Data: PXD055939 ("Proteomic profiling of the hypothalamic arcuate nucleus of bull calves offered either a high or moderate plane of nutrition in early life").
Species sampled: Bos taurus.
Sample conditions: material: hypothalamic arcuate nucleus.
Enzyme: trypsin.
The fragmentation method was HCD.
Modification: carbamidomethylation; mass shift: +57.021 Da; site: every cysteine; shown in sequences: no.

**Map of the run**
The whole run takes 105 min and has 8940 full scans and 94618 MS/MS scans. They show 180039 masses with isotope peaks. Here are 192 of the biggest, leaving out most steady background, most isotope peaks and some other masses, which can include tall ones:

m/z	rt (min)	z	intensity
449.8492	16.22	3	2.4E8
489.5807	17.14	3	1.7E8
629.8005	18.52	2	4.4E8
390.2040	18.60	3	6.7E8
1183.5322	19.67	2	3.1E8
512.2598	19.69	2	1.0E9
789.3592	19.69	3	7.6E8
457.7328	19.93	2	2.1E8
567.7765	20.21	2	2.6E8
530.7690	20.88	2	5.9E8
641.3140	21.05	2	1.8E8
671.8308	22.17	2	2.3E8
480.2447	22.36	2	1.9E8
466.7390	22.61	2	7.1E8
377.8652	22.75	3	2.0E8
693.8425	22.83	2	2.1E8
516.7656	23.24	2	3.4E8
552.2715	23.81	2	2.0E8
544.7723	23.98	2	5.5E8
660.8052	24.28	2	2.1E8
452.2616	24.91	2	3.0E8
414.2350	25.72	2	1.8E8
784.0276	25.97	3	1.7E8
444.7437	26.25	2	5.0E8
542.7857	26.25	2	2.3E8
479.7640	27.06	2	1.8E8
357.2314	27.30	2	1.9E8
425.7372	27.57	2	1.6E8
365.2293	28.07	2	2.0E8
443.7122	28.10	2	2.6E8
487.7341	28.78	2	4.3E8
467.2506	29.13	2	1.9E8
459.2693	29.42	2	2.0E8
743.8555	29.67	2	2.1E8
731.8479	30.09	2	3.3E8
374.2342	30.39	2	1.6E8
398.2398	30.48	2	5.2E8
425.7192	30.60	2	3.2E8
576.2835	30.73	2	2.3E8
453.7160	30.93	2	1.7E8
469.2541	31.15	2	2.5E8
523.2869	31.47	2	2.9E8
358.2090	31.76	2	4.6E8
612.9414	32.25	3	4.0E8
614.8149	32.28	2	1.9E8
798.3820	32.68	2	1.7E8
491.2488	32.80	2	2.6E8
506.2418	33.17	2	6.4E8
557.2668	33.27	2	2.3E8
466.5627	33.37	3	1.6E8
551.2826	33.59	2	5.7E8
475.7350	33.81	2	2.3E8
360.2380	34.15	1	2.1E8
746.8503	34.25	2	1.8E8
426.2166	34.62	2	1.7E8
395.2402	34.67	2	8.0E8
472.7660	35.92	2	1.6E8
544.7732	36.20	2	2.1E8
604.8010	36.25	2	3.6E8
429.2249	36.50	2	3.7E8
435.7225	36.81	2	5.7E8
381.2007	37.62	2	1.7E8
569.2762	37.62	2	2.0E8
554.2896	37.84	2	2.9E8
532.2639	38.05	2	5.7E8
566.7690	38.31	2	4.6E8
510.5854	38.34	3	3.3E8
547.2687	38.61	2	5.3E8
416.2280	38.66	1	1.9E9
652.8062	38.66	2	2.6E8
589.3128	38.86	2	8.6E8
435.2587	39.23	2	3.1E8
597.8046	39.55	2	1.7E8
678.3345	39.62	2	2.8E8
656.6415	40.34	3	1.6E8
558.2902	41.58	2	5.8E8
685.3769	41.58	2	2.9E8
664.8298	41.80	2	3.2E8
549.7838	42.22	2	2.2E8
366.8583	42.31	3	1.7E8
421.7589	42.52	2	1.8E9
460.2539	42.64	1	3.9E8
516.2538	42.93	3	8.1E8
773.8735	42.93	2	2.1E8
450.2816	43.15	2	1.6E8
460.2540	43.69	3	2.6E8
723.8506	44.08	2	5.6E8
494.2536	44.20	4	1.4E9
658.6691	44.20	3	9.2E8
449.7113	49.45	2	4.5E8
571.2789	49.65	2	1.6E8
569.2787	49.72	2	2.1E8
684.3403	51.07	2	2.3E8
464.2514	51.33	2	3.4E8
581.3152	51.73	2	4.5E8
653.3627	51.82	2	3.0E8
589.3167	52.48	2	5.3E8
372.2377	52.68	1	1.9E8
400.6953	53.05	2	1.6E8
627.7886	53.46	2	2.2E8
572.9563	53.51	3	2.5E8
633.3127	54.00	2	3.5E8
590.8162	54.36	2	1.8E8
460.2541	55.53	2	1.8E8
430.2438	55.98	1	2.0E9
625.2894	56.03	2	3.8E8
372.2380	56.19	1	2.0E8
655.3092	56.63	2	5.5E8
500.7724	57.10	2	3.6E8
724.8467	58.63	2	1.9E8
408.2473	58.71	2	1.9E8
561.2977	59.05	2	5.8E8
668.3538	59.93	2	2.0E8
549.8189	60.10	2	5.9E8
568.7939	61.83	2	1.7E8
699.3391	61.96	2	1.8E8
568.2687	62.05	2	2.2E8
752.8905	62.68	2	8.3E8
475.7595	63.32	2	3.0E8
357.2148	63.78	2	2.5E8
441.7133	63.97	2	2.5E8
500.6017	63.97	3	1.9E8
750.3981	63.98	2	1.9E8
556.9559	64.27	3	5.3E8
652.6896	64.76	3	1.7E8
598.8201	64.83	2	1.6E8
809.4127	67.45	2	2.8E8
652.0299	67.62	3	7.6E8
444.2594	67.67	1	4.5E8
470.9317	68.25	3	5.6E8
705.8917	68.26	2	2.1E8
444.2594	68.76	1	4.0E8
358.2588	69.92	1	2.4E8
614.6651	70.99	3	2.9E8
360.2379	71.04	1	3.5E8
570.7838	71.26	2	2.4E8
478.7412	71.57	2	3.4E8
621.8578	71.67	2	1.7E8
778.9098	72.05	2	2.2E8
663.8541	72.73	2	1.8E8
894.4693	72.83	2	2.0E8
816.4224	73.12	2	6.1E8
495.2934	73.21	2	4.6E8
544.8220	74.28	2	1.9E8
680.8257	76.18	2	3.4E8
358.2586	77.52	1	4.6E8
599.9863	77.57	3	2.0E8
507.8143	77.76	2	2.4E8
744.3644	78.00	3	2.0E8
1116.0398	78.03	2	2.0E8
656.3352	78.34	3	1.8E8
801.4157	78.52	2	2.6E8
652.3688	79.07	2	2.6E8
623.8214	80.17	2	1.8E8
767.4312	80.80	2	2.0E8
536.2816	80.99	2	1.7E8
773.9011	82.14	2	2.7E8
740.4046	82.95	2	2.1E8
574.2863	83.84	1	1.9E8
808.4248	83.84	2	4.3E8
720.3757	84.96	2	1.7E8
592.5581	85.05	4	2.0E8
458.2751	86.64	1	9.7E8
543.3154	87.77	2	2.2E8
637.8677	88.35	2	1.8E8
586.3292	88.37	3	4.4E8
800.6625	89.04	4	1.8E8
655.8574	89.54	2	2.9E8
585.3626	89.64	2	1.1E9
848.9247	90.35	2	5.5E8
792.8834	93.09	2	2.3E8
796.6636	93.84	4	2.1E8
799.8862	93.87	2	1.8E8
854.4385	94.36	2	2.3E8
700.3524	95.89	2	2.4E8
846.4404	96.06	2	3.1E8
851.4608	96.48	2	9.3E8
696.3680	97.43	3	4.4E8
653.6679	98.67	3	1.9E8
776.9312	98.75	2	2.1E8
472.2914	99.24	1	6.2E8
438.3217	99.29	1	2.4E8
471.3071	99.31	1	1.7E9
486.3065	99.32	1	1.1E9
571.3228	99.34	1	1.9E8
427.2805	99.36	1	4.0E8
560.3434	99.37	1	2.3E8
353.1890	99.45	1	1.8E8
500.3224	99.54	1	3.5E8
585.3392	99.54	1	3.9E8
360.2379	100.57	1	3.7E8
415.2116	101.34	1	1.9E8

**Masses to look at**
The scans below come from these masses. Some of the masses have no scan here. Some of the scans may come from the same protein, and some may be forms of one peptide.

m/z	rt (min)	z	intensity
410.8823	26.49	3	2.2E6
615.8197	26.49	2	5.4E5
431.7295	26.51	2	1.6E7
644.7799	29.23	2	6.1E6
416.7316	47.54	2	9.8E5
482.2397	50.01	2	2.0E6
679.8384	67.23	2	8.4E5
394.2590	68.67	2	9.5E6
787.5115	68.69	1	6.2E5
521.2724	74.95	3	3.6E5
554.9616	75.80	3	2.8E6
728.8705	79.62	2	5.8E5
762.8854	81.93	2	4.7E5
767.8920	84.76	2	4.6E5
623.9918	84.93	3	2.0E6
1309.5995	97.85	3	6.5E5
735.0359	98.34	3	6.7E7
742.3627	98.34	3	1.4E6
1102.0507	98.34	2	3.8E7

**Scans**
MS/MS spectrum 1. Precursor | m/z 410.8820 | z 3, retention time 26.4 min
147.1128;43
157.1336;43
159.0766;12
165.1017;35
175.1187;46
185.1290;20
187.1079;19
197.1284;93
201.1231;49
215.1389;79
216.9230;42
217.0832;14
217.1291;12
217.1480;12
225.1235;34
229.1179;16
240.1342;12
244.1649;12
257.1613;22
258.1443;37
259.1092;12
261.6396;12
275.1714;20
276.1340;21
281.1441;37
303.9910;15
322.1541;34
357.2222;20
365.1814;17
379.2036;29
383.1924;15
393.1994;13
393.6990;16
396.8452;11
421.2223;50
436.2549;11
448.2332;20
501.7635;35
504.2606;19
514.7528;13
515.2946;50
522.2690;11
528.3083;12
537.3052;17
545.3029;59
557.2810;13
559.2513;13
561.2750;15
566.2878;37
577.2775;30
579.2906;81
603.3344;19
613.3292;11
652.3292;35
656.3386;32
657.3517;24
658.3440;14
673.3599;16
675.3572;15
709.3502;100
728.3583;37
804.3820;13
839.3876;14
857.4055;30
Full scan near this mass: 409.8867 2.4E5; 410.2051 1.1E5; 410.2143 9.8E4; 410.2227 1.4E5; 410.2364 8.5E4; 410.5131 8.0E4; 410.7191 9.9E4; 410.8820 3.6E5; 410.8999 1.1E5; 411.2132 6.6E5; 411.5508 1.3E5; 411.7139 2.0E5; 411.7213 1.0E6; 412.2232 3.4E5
Interpretation: VEDVERLDQK
Certainty: confident
Source protein: Glycogen phosphorylase, muscle form (PYGM, P79334)
Ion assignments: y1 at 147.1128; a2 at 201.1231; b2 at 229.1179; y2-18 at 257.1613; y2-17 at 258.1443; y2 at 275.1714; b7^2 at 421.2223; y8^2 at 501.7635; y9-18^2 at 557.2810; y9^2 at 566.2878; b6 at 728.3583

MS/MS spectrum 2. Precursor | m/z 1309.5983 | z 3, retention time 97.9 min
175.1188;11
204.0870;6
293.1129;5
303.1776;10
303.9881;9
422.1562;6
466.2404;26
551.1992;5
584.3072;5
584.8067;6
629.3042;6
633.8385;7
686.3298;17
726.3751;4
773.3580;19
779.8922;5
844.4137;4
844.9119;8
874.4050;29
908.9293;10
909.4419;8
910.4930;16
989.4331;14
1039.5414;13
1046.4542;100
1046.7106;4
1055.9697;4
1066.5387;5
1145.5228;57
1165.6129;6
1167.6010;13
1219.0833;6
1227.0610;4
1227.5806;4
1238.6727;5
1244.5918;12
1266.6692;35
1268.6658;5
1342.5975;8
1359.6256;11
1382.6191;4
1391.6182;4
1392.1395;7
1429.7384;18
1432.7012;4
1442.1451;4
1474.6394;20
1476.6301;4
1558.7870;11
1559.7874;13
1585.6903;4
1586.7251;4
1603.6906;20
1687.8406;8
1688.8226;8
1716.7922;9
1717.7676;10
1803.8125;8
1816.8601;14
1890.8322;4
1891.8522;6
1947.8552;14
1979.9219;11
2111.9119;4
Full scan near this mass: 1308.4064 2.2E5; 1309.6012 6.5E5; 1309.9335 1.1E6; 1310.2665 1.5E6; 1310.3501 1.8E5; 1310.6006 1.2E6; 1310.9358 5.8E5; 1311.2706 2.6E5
Interpretation: TPEELRAIEQVYEEEYGSSLEDDVVGDTSGYYQR
Certainty: confident
Source protein: Annexin A5 (ANXA5, P81287)
Ion assignments: y1 at 175.1188; internal YE at 293.1129; y2 at 303.1776; internal YEE at 422.1562; y3 at 466.2404; internal YEEE at 551.1992; b10^2 at 584.3072; b10^2 isotope at 584.8067; y4 at 629.3042; b11^2 at 633.8385; y5 at 686.3298; b6 at 726.3751; y6 at 773.3580; b13^2 at 779.8922; b14^2 at 844.4137; y7 at 874.4050; b15^2 at 908.9293; b8 at 910.4930; y8 at 989.4331; b9 at 1039.5414; y9 at 1046.4542; y19^2 at 1055.9697; y10 at 1145.5228; b10 at 1167.6010; b21^2 at 1227.0610; a11 at 1238.6727; y11 at 1244.5918; b11 at 1266.6692; y12-17 at 1342.5975; y12 at 1359.6256; b24-18^2 at 1382.6191; b12 at 1429.7384; y13 at 1474.6394; b13 at 1558.7870; b13 isotope at 1559.7874; y14-18 at 1585.6903; y14 at 1603.6906; y16 at 1803.8125; b15 at 1816.8601; y17 at 1890.8322; y18 at 1947.8552; b16 at 1979.9219

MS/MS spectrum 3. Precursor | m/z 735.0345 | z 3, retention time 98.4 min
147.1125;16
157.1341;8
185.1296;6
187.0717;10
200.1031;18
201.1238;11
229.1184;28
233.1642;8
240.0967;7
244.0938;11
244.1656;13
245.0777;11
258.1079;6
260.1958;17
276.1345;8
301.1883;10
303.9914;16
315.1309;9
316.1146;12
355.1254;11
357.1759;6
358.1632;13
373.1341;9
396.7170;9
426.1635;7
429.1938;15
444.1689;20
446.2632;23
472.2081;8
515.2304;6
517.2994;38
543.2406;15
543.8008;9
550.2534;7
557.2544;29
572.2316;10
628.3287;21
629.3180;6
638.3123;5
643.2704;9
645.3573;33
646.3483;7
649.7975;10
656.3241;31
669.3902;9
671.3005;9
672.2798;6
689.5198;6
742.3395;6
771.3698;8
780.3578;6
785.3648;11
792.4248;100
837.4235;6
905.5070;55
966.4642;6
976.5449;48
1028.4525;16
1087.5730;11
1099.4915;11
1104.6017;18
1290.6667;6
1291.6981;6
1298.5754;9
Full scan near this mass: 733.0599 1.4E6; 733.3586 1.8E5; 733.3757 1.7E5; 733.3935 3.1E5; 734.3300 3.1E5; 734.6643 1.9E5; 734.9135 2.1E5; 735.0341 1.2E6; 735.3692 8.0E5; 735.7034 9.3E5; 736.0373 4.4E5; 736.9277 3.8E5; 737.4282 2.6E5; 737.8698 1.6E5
Interpretation: IDEAQVEQDAQALFQAGELK
Certainty: confident
Source protein: Annexin A5 (ANXA5, P81287)
Ion assignments: y1 at 147.1125; internal AL-28 at 157.1341; internal AL at 185.1296; internal DA at 187.0717; internal AQ at 200.1031; a2 at 201.1238; b2 at 229.1184; internal EQ-18 at 240.0967; internal QD at 244.0938; internal DE at 245.0777; internal EQ at 258.1079; y2 at 260.1958; internal FQ at 276.1345; internal QDA at 315.1309; internal DEA at 316.1146; internal EQD-18 at 355.1254; internal QVE at 357.1759; b3 at 358.1632; internal EQD at 373.1341; y7^2 at 396.7170; b4 at 429.1938; internal DEAQ at 444.1689; y4 at 446.2632; y5 at 517.2994; y10-18^2 at 543.8008; b5 at 557.2544; y6-17 at 628.3287; b6-18 at 638.3123; y6 at 645.3573; b6 at 656.3241; b7 at 785.3648; y7 at 792.4248; y8 at 905.5070; y9 at 976.5449; b9 at 1028.4525; y10-17 at 1087.5730; b10 at 1099.4915; y10 at 1104.6017; y12 at 1290.6667; b12 at 1298.5754

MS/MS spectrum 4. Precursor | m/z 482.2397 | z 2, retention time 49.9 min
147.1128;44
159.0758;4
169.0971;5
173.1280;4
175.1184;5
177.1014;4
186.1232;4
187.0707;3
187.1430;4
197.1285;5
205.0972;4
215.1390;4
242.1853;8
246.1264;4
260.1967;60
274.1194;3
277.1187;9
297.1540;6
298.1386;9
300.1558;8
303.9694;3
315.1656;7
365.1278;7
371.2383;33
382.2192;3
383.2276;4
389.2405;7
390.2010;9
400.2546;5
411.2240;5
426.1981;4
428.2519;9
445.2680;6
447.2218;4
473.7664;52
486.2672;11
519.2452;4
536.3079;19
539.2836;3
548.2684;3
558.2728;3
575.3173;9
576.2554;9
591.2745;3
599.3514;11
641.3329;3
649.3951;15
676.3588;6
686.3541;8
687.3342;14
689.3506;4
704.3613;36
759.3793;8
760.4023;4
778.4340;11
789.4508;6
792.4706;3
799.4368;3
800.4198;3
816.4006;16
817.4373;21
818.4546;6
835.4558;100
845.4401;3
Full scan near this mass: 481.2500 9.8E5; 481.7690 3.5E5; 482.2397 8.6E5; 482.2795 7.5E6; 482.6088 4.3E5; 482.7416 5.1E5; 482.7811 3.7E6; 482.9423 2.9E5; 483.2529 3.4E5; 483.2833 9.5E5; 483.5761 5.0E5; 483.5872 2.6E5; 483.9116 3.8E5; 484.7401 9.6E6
Interpretation: FGCLDPVR
Certainty: fairly confident
Source protein: Glycogen phosphorylase, muscle form (PYGM, P79334)
Ion assignments: y1 at 175.1184; a2 at 177.1014; b2 at 205.0972; b3 at 365.1278; y3 at 371.2383; y4 at 486.2672; y5 at 599.3514; y6 at 759.3793; y7 at 816.4006
Looks chimeric with: KGEIFELK (2+, m/z 482.28): y1 at 147.1128; b2 at 186.1232; y2 at 260.1967; b3 at 315.1656; y3 at 389.2405; b4 at 428.2519; y4 at 536.3079; b5 at 575.3173; y5 at 649.3951; b6 at 704.3613; y6 at 778.4340; y7 at 835.4558

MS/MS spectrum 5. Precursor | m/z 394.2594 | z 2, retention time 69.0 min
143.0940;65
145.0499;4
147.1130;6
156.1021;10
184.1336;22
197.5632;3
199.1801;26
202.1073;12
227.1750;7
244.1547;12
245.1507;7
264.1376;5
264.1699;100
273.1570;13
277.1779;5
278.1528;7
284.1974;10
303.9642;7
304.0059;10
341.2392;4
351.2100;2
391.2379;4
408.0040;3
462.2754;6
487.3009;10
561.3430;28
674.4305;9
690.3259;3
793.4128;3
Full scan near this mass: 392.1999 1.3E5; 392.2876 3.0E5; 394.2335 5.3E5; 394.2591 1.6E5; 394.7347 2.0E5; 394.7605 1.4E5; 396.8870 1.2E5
Interpretation: LIVALMK
Certainty: confident
Source protein: Annexin A5 (ANXA5, P81287)
Ion assignments: y1 at 147.1130; a2 at 199.1801; b2 at 227.1750; y2 at 278.1528; internal IVA at 284.1974; y3 at 391.2379; y4 at 462.2754; y5 at 561.3430; y6 at 674.4305

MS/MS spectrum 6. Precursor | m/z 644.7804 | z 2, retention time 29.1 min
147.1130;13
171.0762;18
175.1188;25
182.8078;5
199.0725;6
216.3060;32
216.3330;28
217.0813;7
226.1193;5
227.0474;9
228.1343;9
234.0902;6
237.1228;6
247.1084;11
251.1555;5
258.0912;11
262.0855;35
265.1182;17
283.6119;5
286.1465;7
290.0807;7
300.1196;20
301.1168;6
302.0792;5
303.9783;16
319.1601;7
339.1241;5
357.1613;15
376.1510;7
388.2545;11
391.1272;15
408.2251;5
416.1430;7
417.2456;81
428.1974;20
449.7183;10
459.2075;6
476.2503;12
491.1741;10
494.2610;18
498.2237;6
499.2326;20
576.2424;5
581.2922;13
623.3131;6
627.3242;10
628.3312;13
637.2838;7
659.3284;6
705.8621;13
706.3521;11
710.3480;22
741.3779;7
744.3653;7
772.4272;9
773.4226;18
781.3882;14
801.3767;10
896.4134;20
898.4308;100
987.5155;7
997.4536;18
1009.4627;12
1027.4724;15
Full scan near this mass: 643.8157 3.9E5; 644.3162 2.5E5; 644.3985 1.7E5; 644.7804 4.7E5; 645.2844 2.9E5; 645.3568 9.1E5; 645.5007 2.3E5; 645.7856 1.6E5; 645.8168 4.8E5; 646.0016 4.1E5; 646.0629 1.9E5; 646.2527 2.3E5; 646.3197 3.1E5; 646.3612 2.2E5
Interpretation: TCEPGYSPSYK
Certainty: confident
Source protein: Cathepsin B (CTSB, P07688)
Ion assignments: y1 at 147.1130; a2 at 234.0902; b2 at 262.0855; b3 at 391.1272; y8^2 at 449.7183; y4-18 at 476.2503; y4 at 494.2610; y5 at 581.2922; y7 at 801.3767; y8 at 898.4308; y9-18 at 1009.4627; y9 at 1027.4724

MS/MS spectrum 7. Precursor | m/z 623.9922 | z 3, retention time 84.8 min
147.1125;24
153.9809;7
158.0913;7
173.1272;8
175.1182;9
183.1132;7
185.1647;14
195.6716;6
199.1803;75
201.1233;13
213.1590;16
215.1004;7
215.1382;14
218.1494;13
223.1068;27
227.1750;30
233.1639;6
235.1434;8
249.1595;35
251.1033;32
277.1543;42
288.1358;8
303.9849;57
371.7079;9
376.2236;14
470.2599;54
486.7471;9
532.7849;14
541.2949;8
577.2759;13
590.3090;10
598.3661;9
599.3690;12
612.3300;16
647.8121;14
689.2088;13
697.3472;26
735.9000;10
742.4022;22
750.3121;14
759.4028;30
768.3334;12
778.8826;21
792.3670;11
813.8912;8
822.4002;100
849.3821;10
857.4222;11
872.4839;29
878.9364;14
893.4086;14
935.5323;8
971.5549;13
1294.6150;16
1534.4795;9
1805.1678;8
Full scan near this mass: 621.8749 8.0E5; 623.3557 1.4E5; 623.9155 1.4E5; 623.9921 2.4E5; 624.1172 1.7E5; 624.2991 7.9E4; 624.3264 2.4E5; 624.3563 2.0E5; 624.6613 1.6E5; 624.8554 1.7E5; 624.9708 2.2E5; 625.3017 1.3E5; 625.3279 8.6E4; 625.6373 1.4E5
Interpretation: LLSYVDDESFIRDVAK
Certainty: confident
Source protein: Glycogen phosphorylase, muscle form (PYGM, P79334)
Ion assignments: y1 at 147.1125; a2 at 199.1803; y2-17 at 201.1233; y2 at 218.1494; b2 at 227.1750; y9^2 at 532.7849; y10^2 at 590.3090; y11^2 at 647.8121; y12^2 at 697.3472; y13^2 at 778.8826; y14-17^2 at 813.8912; y14^2 at 822.4002; y15^2 at 878.9364; y8 at 935.5323; y11 at 1294.6150

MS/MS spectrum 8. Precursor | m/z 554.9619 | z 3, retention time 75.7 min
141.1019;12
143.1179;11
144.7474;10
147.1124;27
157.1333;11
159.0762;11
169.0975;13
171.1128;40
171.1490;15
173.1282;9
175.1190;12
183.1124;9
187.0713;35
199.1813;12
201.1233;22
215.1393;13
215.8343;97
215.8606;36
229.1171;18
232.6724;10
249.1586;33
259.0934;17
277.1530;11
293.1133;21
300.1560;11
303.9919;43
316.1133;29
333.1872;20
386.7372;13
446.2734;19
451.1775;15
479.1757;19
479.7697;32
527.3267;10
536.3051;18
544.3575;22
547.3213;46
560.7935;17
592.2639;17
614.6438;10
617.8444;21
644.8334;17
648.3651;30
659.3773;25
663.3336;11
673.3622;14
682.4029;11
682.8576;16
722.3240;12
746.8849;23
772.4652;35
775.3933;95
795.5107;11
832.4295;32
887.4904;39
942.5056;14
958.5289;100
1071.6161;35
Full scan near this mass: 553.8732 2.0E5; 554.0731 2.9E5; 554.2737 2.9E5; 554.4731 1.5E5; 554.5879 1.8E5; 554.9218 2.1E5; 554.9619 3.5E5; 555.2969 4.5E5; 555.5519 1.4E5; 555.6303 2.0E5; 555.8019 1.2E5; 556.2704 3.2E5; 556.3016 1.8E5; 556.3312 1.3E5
Interpretation: IGEEYIADLDQLRK
Certainty: confident
Source protein: Glycogen phosphorylase, muscle form (PYGM, P79334)
Ion assignments: a2 at 143.1179; y1 at 147.1124; internal GE-28 at 159.0762; b2 at 171.1128; internal GE at 187.0713; internal DL-28 at 201.1233; internal DL at 229.1171; internal YI-28 at 249.1586; internal EE at 259.0934; internal YI at 277.1530; internal EY at 293.1133; b3 at 300.1560; internal GEE at 316.1133; y6^2 at 386.7372; internal GEEY at 479.1757; y8^2 at 479.7697; y4-17 at 527.3267; y9^2 at 536.3051; y4 at 544.3575; b5 at 592.2639; y10^2 at 617.8444; y5 at 659.3773; y11-18^2 at 673.3622; y12^2 at 746.8849; y6 at 772.4652; y13^2 at 775.3933; y7 at 887.4904; y8 at 958.5289; y9 at 1071.6161

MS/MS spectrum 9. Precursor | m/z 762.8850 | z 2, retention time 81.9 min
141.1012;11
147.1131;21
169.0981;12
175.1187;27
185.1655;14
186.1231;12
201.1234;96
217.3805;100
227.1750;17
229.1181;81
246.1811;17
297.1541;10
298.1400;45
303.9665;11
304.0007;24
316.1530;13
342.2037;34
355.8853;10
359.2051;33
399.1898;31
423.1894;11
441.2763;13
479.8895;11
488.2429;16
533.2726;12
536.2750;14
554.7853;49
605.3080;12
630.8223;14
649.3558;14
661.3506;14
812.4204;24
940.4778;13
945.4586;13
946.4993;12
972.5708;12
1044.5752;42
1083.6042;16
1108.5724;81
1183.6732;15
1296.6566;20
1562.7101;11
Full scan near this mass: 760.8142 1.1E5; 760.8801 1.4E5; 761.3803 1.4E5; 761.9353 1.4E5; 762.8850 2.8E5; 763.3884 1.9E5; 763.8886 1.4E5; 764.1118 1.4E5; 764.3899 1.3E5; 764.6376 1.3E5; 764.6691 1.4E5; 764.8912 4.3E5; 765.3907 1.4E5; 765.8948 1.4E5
Interpretation: DLSTPAQYILM[+15.9949]EK
Certainty: confident
Source protein: Ras-related protein Rab-34 (RAB34, A0A3Q1LX70)
Ion assignments: internal PA-28 at 141.1012; y1 at 147.1131; internal PA at 169.0981; a2 at 201.1234; internal IL at 227.1750; b2 at 229.1181; internal PAQ at 297.1541; b3-18 at 298.1400; b3 at 316.1530; b4-18 at 399.1898; y3 at 423.1894; y4 at 536.2750; y9^2 at 554.7853; y10^2 at 605.3080; y5 at 649.3558; y6 at 812.4204; y7 at 940.4778; y9-64 at 1044.5752; y9 at 1108.5724; y11 at 1296.6566

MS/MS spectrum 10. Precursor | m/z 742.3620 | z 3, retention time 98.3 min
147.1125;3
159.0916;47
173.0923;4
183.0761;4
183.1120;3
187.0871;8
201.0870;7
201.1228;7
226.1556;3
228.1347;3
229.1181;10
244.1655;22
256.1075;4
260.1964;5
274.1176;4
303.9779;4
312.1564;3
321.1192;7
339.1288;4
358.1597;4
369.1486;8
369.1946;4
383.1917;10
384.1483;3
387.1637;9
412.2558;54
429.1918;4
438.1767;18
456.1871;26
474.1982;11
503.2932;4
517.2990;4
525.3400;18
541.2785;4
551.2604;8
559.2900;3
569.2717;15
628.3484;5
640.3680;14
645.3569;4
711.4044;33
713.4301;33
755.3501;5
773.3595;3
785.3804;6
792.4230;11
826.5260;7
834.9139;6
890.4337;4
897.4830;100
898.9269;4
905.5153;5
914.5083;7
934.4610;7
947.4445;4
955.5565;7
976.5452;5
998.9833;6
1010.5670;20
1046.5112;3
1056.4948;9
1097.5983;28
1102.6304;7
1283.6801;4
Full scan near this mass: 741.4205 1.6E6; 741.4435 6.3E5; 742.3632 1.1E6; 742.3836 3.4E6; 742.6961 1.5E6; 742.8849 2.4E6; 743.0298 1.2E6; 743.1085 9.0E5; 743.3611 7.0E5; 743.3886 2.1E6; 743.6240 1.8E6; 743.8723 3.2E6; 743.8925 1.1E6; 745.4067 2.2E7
Interpretation: IDEAQVEQDAQALFQAGELK with a sodium ion in place of a proton (+21.982 Da); the site is not settled
Certainty: tentative
Source protein: Annexin A5 (ANXA5, P81287), if the peptide is right
Ion assignments: y1 at 147.1125; a2 at 201.1228; b2 at 229.1181; y2 at 260.1964; b3 at 358.1597; y5 at 517.2990; y6 at 645.3569; y7 at 792.4230; y15^2 at 834.9139; y16-17^2 at 890.4337; y8 at 905.5153; y17^2 at 934.4610; y9 at 976.5452; y18^2 at 998.9833; y19^2 at 1056.4948

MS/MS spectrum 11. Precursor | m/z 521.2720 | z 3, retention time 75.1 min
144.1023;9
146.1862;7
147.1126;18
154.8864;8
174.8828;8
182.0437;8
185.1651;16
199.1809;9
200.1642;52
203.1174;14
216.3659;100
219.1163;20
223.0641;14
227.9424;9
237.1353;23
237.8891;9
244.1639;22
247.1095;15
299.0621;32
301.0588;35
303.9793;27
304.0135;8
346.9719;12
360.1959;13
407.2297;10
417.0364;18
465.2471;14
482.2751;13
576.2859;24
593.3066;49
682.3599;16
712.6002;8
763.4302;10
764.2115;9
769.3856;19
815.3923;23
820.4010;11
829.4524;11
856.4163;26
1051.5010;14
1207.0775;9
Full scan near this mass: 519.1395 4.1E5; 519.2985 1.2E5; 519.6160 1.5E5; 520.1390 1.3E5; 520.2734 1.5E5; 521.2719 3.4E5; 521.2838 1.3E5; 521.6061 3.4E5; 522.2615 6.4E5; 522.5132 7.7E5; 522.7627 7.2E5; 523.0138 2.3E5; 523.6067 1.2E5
Interpretation: HVIDQLSSGFFSPK
Certainty: confident
Source protein: Glycogen phosphorylase, muscle form (PYGM, P79334)
Ion assignments: y1 at 147.1126; b2 at 237.1353; y2 at 244.1639; b4 at 465.2471; b5-17 at 576.2859; b5 at 593.3066; y6 at 682.3599; y7 at 769.3856; y8 at 856.4163

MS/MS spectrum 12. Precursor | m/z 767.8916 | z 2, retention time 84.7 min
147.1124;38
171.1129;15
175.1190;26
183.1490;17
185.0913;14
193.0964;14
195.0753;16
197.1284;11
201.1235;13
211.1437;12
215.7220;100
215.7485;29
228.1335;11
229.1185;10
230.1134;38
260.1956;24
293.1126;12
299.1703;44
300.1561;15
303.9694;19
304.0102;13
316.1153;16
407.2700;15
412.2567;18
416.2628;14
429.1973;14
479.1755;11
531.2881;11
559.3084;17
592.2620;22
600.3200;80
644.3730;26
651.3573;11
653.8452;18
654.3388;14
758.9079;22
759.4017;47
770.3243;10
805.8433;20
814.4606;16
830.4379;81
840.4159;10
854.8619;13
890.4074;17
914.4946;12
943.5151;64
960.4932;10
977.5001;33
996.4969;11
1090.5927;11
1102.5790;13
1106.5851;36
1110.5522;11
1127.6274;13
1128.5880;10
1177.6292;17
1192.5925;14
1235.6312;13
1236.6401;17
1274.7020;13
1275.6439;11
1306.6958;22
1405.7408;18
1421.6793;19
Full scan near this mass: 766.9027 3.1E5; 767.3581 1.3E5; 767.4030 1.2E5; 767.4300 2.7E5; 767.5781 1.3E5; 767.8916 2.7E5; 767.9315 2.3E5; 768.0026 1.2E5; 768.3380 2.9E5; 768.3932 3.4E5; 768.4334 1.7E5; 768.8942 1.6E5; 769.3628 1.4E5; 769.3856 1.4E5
Relative to scan 8, this peptide measures about 128.10 Da lighter. Recurring here: scan 8's b2, b3 and b5. Moved by the same mass: that scan's y4 to 416.2628 (y3 here), y5 to 531.2881 (y4 here), y6 to 644.3730 (y5 here), y7 to 759.4017 (y6 here), y8 to 830.4379 (y7 here).
Interpretation: IGEEYIADLDQLR
Certainty: confident
Source protein: Glycogen phosphorylase, muscle form (PYGM, P79334)
Ion assignments: b2 at 171.1129; y1 at 175.1190; b3 at 300.1561; internal GEE at 316.1153; y3 at 416.2628; b4 at 429.1973; internal GEEY at 479.1755; y4 at 531.2881; b5 at 592.2620; y5 at 644.3730; y6 at 759.4017; y7 at 830.4379; y8 at 943.5151; y9 at 1106.5851; y10 at 1235.6312; y10 isotope at 1236.6401; y12 at 1421.6793

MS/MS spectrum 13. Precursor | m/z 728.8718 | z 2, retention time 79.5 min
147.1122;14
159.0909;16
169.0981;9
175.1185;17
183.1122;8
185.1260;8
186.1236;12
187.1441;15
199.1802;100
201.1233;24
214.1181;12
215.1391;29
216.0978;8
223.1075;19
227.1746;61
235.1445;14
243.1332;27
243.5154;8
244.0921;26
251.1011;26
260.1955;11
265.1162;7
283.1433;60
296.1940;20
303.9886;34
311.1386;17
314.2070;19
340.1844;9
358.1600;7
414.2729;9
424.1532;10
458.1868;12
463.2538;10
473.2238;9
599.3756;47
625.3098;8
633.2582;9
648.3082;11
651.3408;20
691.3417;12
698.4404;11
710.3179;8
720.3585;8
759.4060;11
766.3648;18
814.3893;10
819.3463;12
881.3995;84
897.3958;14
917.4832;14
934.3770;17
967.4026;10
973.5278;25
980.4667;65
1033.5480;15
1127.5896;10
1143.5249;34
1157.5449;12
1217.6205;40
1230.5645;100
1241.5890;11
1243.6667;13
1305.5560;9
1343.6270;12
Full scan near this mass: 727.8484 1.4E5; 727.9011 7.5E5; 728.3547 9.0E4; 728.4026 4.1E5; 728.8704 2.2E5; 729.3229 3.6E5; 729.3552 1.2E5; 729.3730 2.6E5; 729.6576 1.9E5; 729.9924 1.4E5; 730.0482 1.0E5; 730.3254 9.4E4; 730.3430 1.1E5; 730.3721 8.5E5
Interpretation: LLSYVDDESFIR
Certainty: confident
Source protein: Glycogen phosphorylase, muscle form (PYGM, P79334)
Ion assignments: y1 at 175.1185; internal LS-18 at 183.1122; a2 at 199.1802; internal LS at 201.1233; internal SY-28 at 223.1075; b2 at 227.1746; internal SY at 251.1011; b3-18 at 296.1940; b3 at 314.2070; internal LSYV at 463.2538; y5 at 651.3408; p-17^2 at 720.3585; y6 at 766.3648; y7 at 881.3995; y8 at 980.4667; y9 at 1143.5249; y10 at 1230.5645; y11 at 1343.6270

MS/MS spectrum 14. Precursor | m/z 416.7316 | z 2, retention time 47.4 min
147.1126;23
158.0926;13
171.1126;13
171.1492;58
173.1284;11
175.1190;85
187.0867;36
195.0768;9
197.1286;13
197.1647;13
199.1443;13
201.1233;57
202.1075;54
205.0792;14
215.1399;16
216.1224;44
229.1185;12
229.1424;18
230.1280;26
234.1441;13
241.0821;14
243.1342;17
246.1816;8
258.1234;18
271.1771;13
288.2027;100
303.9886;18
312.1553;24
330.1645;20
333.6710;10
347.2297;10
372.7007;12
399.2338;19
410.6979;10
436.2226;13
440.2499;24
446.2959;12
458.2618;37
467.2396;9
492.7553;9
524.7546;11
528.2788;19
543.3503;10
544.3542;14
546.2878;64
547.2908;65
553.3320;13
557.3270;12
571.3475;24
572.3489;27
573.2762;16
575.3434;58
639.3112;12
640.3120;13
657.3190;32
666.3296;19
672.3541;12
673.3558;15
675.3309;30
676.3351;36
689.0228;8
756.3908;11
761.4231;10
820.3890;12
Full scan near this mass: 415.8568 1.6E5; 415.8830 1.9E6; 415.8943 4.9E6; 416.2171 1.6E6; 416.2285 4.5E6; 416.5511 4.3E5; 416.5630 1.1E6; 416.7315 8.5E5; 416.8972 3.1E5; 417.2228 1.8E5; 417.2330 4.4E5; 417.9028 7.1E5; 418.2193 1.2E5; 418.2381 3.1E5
Interpretation: AWEVTVK
Certainty: fairly confident
Source protein: Glycogen phosphorylase, muscle form (PYGM, P79334)
Ion assignments: y1 at 147.1126; y4-17^2 at 215.1399; a2 at 230.1280; y2 at 246.1816; b2 at 258.1234; y3 at 347.2297; y6-17^2 at 372.7007; y4 at 446.2959; y5-18 at 557.3270; y5 at 575.3434; y6 at 761.4231
Looks chimeric with: KIESLEEEIR (3+, m/z 415.89): y1 at 175.1190; y2 at 288.2027; b4 at 458.2618; y4 at 546.2878; b5 at 571.3475; y5 at 675.3309

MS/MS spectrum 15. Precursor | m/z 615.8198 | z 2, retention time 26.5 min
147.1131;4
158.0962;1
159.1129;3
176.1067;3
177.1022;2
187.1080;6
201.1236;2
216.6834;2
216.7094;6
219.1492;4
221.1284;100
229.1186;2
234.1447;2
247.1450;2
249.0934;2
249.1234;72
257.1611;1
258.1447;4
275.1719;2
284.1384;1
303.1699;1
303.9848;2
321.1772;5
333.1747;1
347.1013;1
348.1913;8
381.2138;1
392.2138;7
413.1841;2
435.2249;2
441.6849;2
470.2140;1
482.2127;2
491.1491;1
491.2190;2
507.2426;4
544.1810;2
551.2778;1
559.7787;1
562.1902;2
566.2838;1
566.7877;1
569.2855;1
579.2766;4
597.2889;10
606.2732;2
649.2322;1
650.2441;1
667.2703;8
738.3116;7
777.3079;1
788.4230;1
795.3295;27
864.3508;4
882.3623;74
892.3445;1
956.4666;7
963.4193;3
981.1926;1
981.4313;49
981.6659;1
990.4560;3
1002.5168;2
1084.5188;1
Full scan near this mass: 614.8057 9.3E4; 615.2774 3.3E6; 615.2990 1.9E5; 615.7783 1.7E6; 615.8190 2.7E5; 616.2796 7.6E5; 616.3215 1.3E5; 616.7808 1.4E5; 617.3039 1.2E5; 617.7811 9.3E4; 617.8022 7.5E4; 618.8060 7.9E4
The same neutral mass as scan 1, in a different charge state and at about the same time. The peaks in common include scan 1's b2, y1, y2 and y9^2.
Interpretation: VEDVERLDQK
Certainty: fairly confident
Source protein: Glycogen phosphorylase, muscle form (PYGM, P79334)
Ion assignments: y1 at 147.1131; a2 at 201.1236; b2 at 229.1186; y2-18 at 257.1611; y2-17 at 258.1447; y2 at 275.1719; y9^2 at 566.2838; y9^2 isotope at 566.7877; y6 at 788.4230; b8 at 956.4666; y8 at 1002.5168; b9 at 1084.5188
Looks chimeric with: TFVSGACDASSK (2+, m/z 615.28): y2 at 234.1447; b2 at 249.1234; y3 at 321.1772; b3 at 348.1913; y4 at 392.2138; b4 at 435.2249; y5 at 507.2426; y6 at 667.2703; y7 at 738.3116; y8 at 795.3295; y9 at 882.3623; y10 at 981.4313

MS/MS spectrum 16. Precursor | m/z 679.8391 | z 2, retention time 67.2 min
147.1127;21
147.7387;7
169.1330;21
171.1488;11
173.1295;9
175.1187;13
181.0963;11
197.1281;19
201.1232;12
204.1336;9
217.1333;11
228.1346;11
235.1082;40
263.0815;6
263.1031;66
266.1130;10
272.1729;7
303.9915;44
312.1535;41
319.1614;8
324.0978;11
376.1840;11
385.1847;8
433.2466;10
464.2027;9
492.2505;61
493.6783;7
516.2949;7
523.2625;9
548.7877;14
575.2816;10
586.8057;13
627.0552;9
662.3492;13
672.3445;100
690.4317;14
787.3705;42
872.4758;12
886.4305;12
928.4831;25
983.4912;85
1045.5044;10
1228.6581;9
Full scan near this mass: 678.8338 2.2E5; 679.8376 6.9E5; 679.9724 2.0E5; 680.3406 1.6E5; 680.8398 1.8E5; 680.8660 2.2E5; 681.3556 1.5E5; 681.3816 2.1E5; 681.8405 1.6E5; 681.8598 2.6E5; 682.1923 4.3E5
Interpretation: DFLPVDPAASNGR
Certainty: confident
Source protein: Receptor-type tyrosine-protein phosphatase F (PTPRF, A7MBJ4)
Ion assignments: internal PV-28 at 169.1330; y1 at 175.1187; internal PV at 197.1281; a2 at 235.1082; b2 at 263.1031; internal PVD at 312.1535; b3 at 376.1840; y8-18^2 at 385.1847; y10^2 at 492.2505; y11^2 at 548.7877; y6 at 575.2816; y7 at 672.3445; y8 at 787.3705; y9 at 886.4305; y10 at 983.4912

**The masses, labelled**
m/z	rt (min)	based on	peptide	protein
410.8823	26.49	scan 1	VEDVERLDQK	PYGM
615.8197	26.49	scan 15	VEDVERLDQK	PYGM
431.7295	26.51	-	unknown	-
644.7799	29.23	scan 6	TCEPGYSPSYK	CTSB
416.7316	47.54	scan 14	AWEVTVK	PYGM
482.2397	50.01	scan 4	FGCLDPVR	PYGM
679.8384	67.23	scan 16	DFLPVDPAASNGR	PTPRF
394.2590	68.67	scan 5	LIVALMK	ANXA5
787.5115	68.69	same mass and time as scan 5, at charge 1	LIVALMK	ANXA5
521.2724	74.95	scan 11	HVIDQLSSGFFSPK	PYGM
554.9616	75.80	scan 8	IGEEYIADLDQLRK	PYGM
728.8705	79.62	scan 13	LLSYVDDESFIR	PYGM
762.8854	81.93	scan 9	DLSTPAQYILM[+15.9949]EK	RAB34
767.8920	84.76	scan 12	IGEEYIADLDQLR	PYGM
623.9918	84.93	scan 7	LLSYVDDESFIRDVAK	PYGM
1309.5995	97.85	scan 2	TPEELRAIEQVYEEEYGSSLEDDVVGDTSGYYQR	ANXA5
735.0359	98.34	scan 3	IDEAQVEQDAQALFQAGELK	ANXA5
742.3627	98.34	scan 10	IDEAQVEQDAQALFQAGELK + a sodium ion in place of a proton (+21.982 Da) (site open) (only a guess)	ANXA5, if the peptide is right
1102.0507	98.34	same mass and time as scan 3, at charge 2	IDEAQVEQDAQALFQAGELK	ANXA5

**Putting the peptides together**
- Scans 1, 4, 7, 8, 11, 12, 13, 14 and 15: 8 peptides of Glycogen phosphorylase, muscle form (PYGM, P79334). These scans cover residues 317-324, 365-371, 508-537, 716-725 and 741-754 of its 842 residues.
- Scans 2, 3 and 5: 3 peptides of Annexin A5 (ANXA5, P81287). These scans cover residues 80-86, 118-151 and 167-186 of its 321 residues. Scan 10 may belong here too.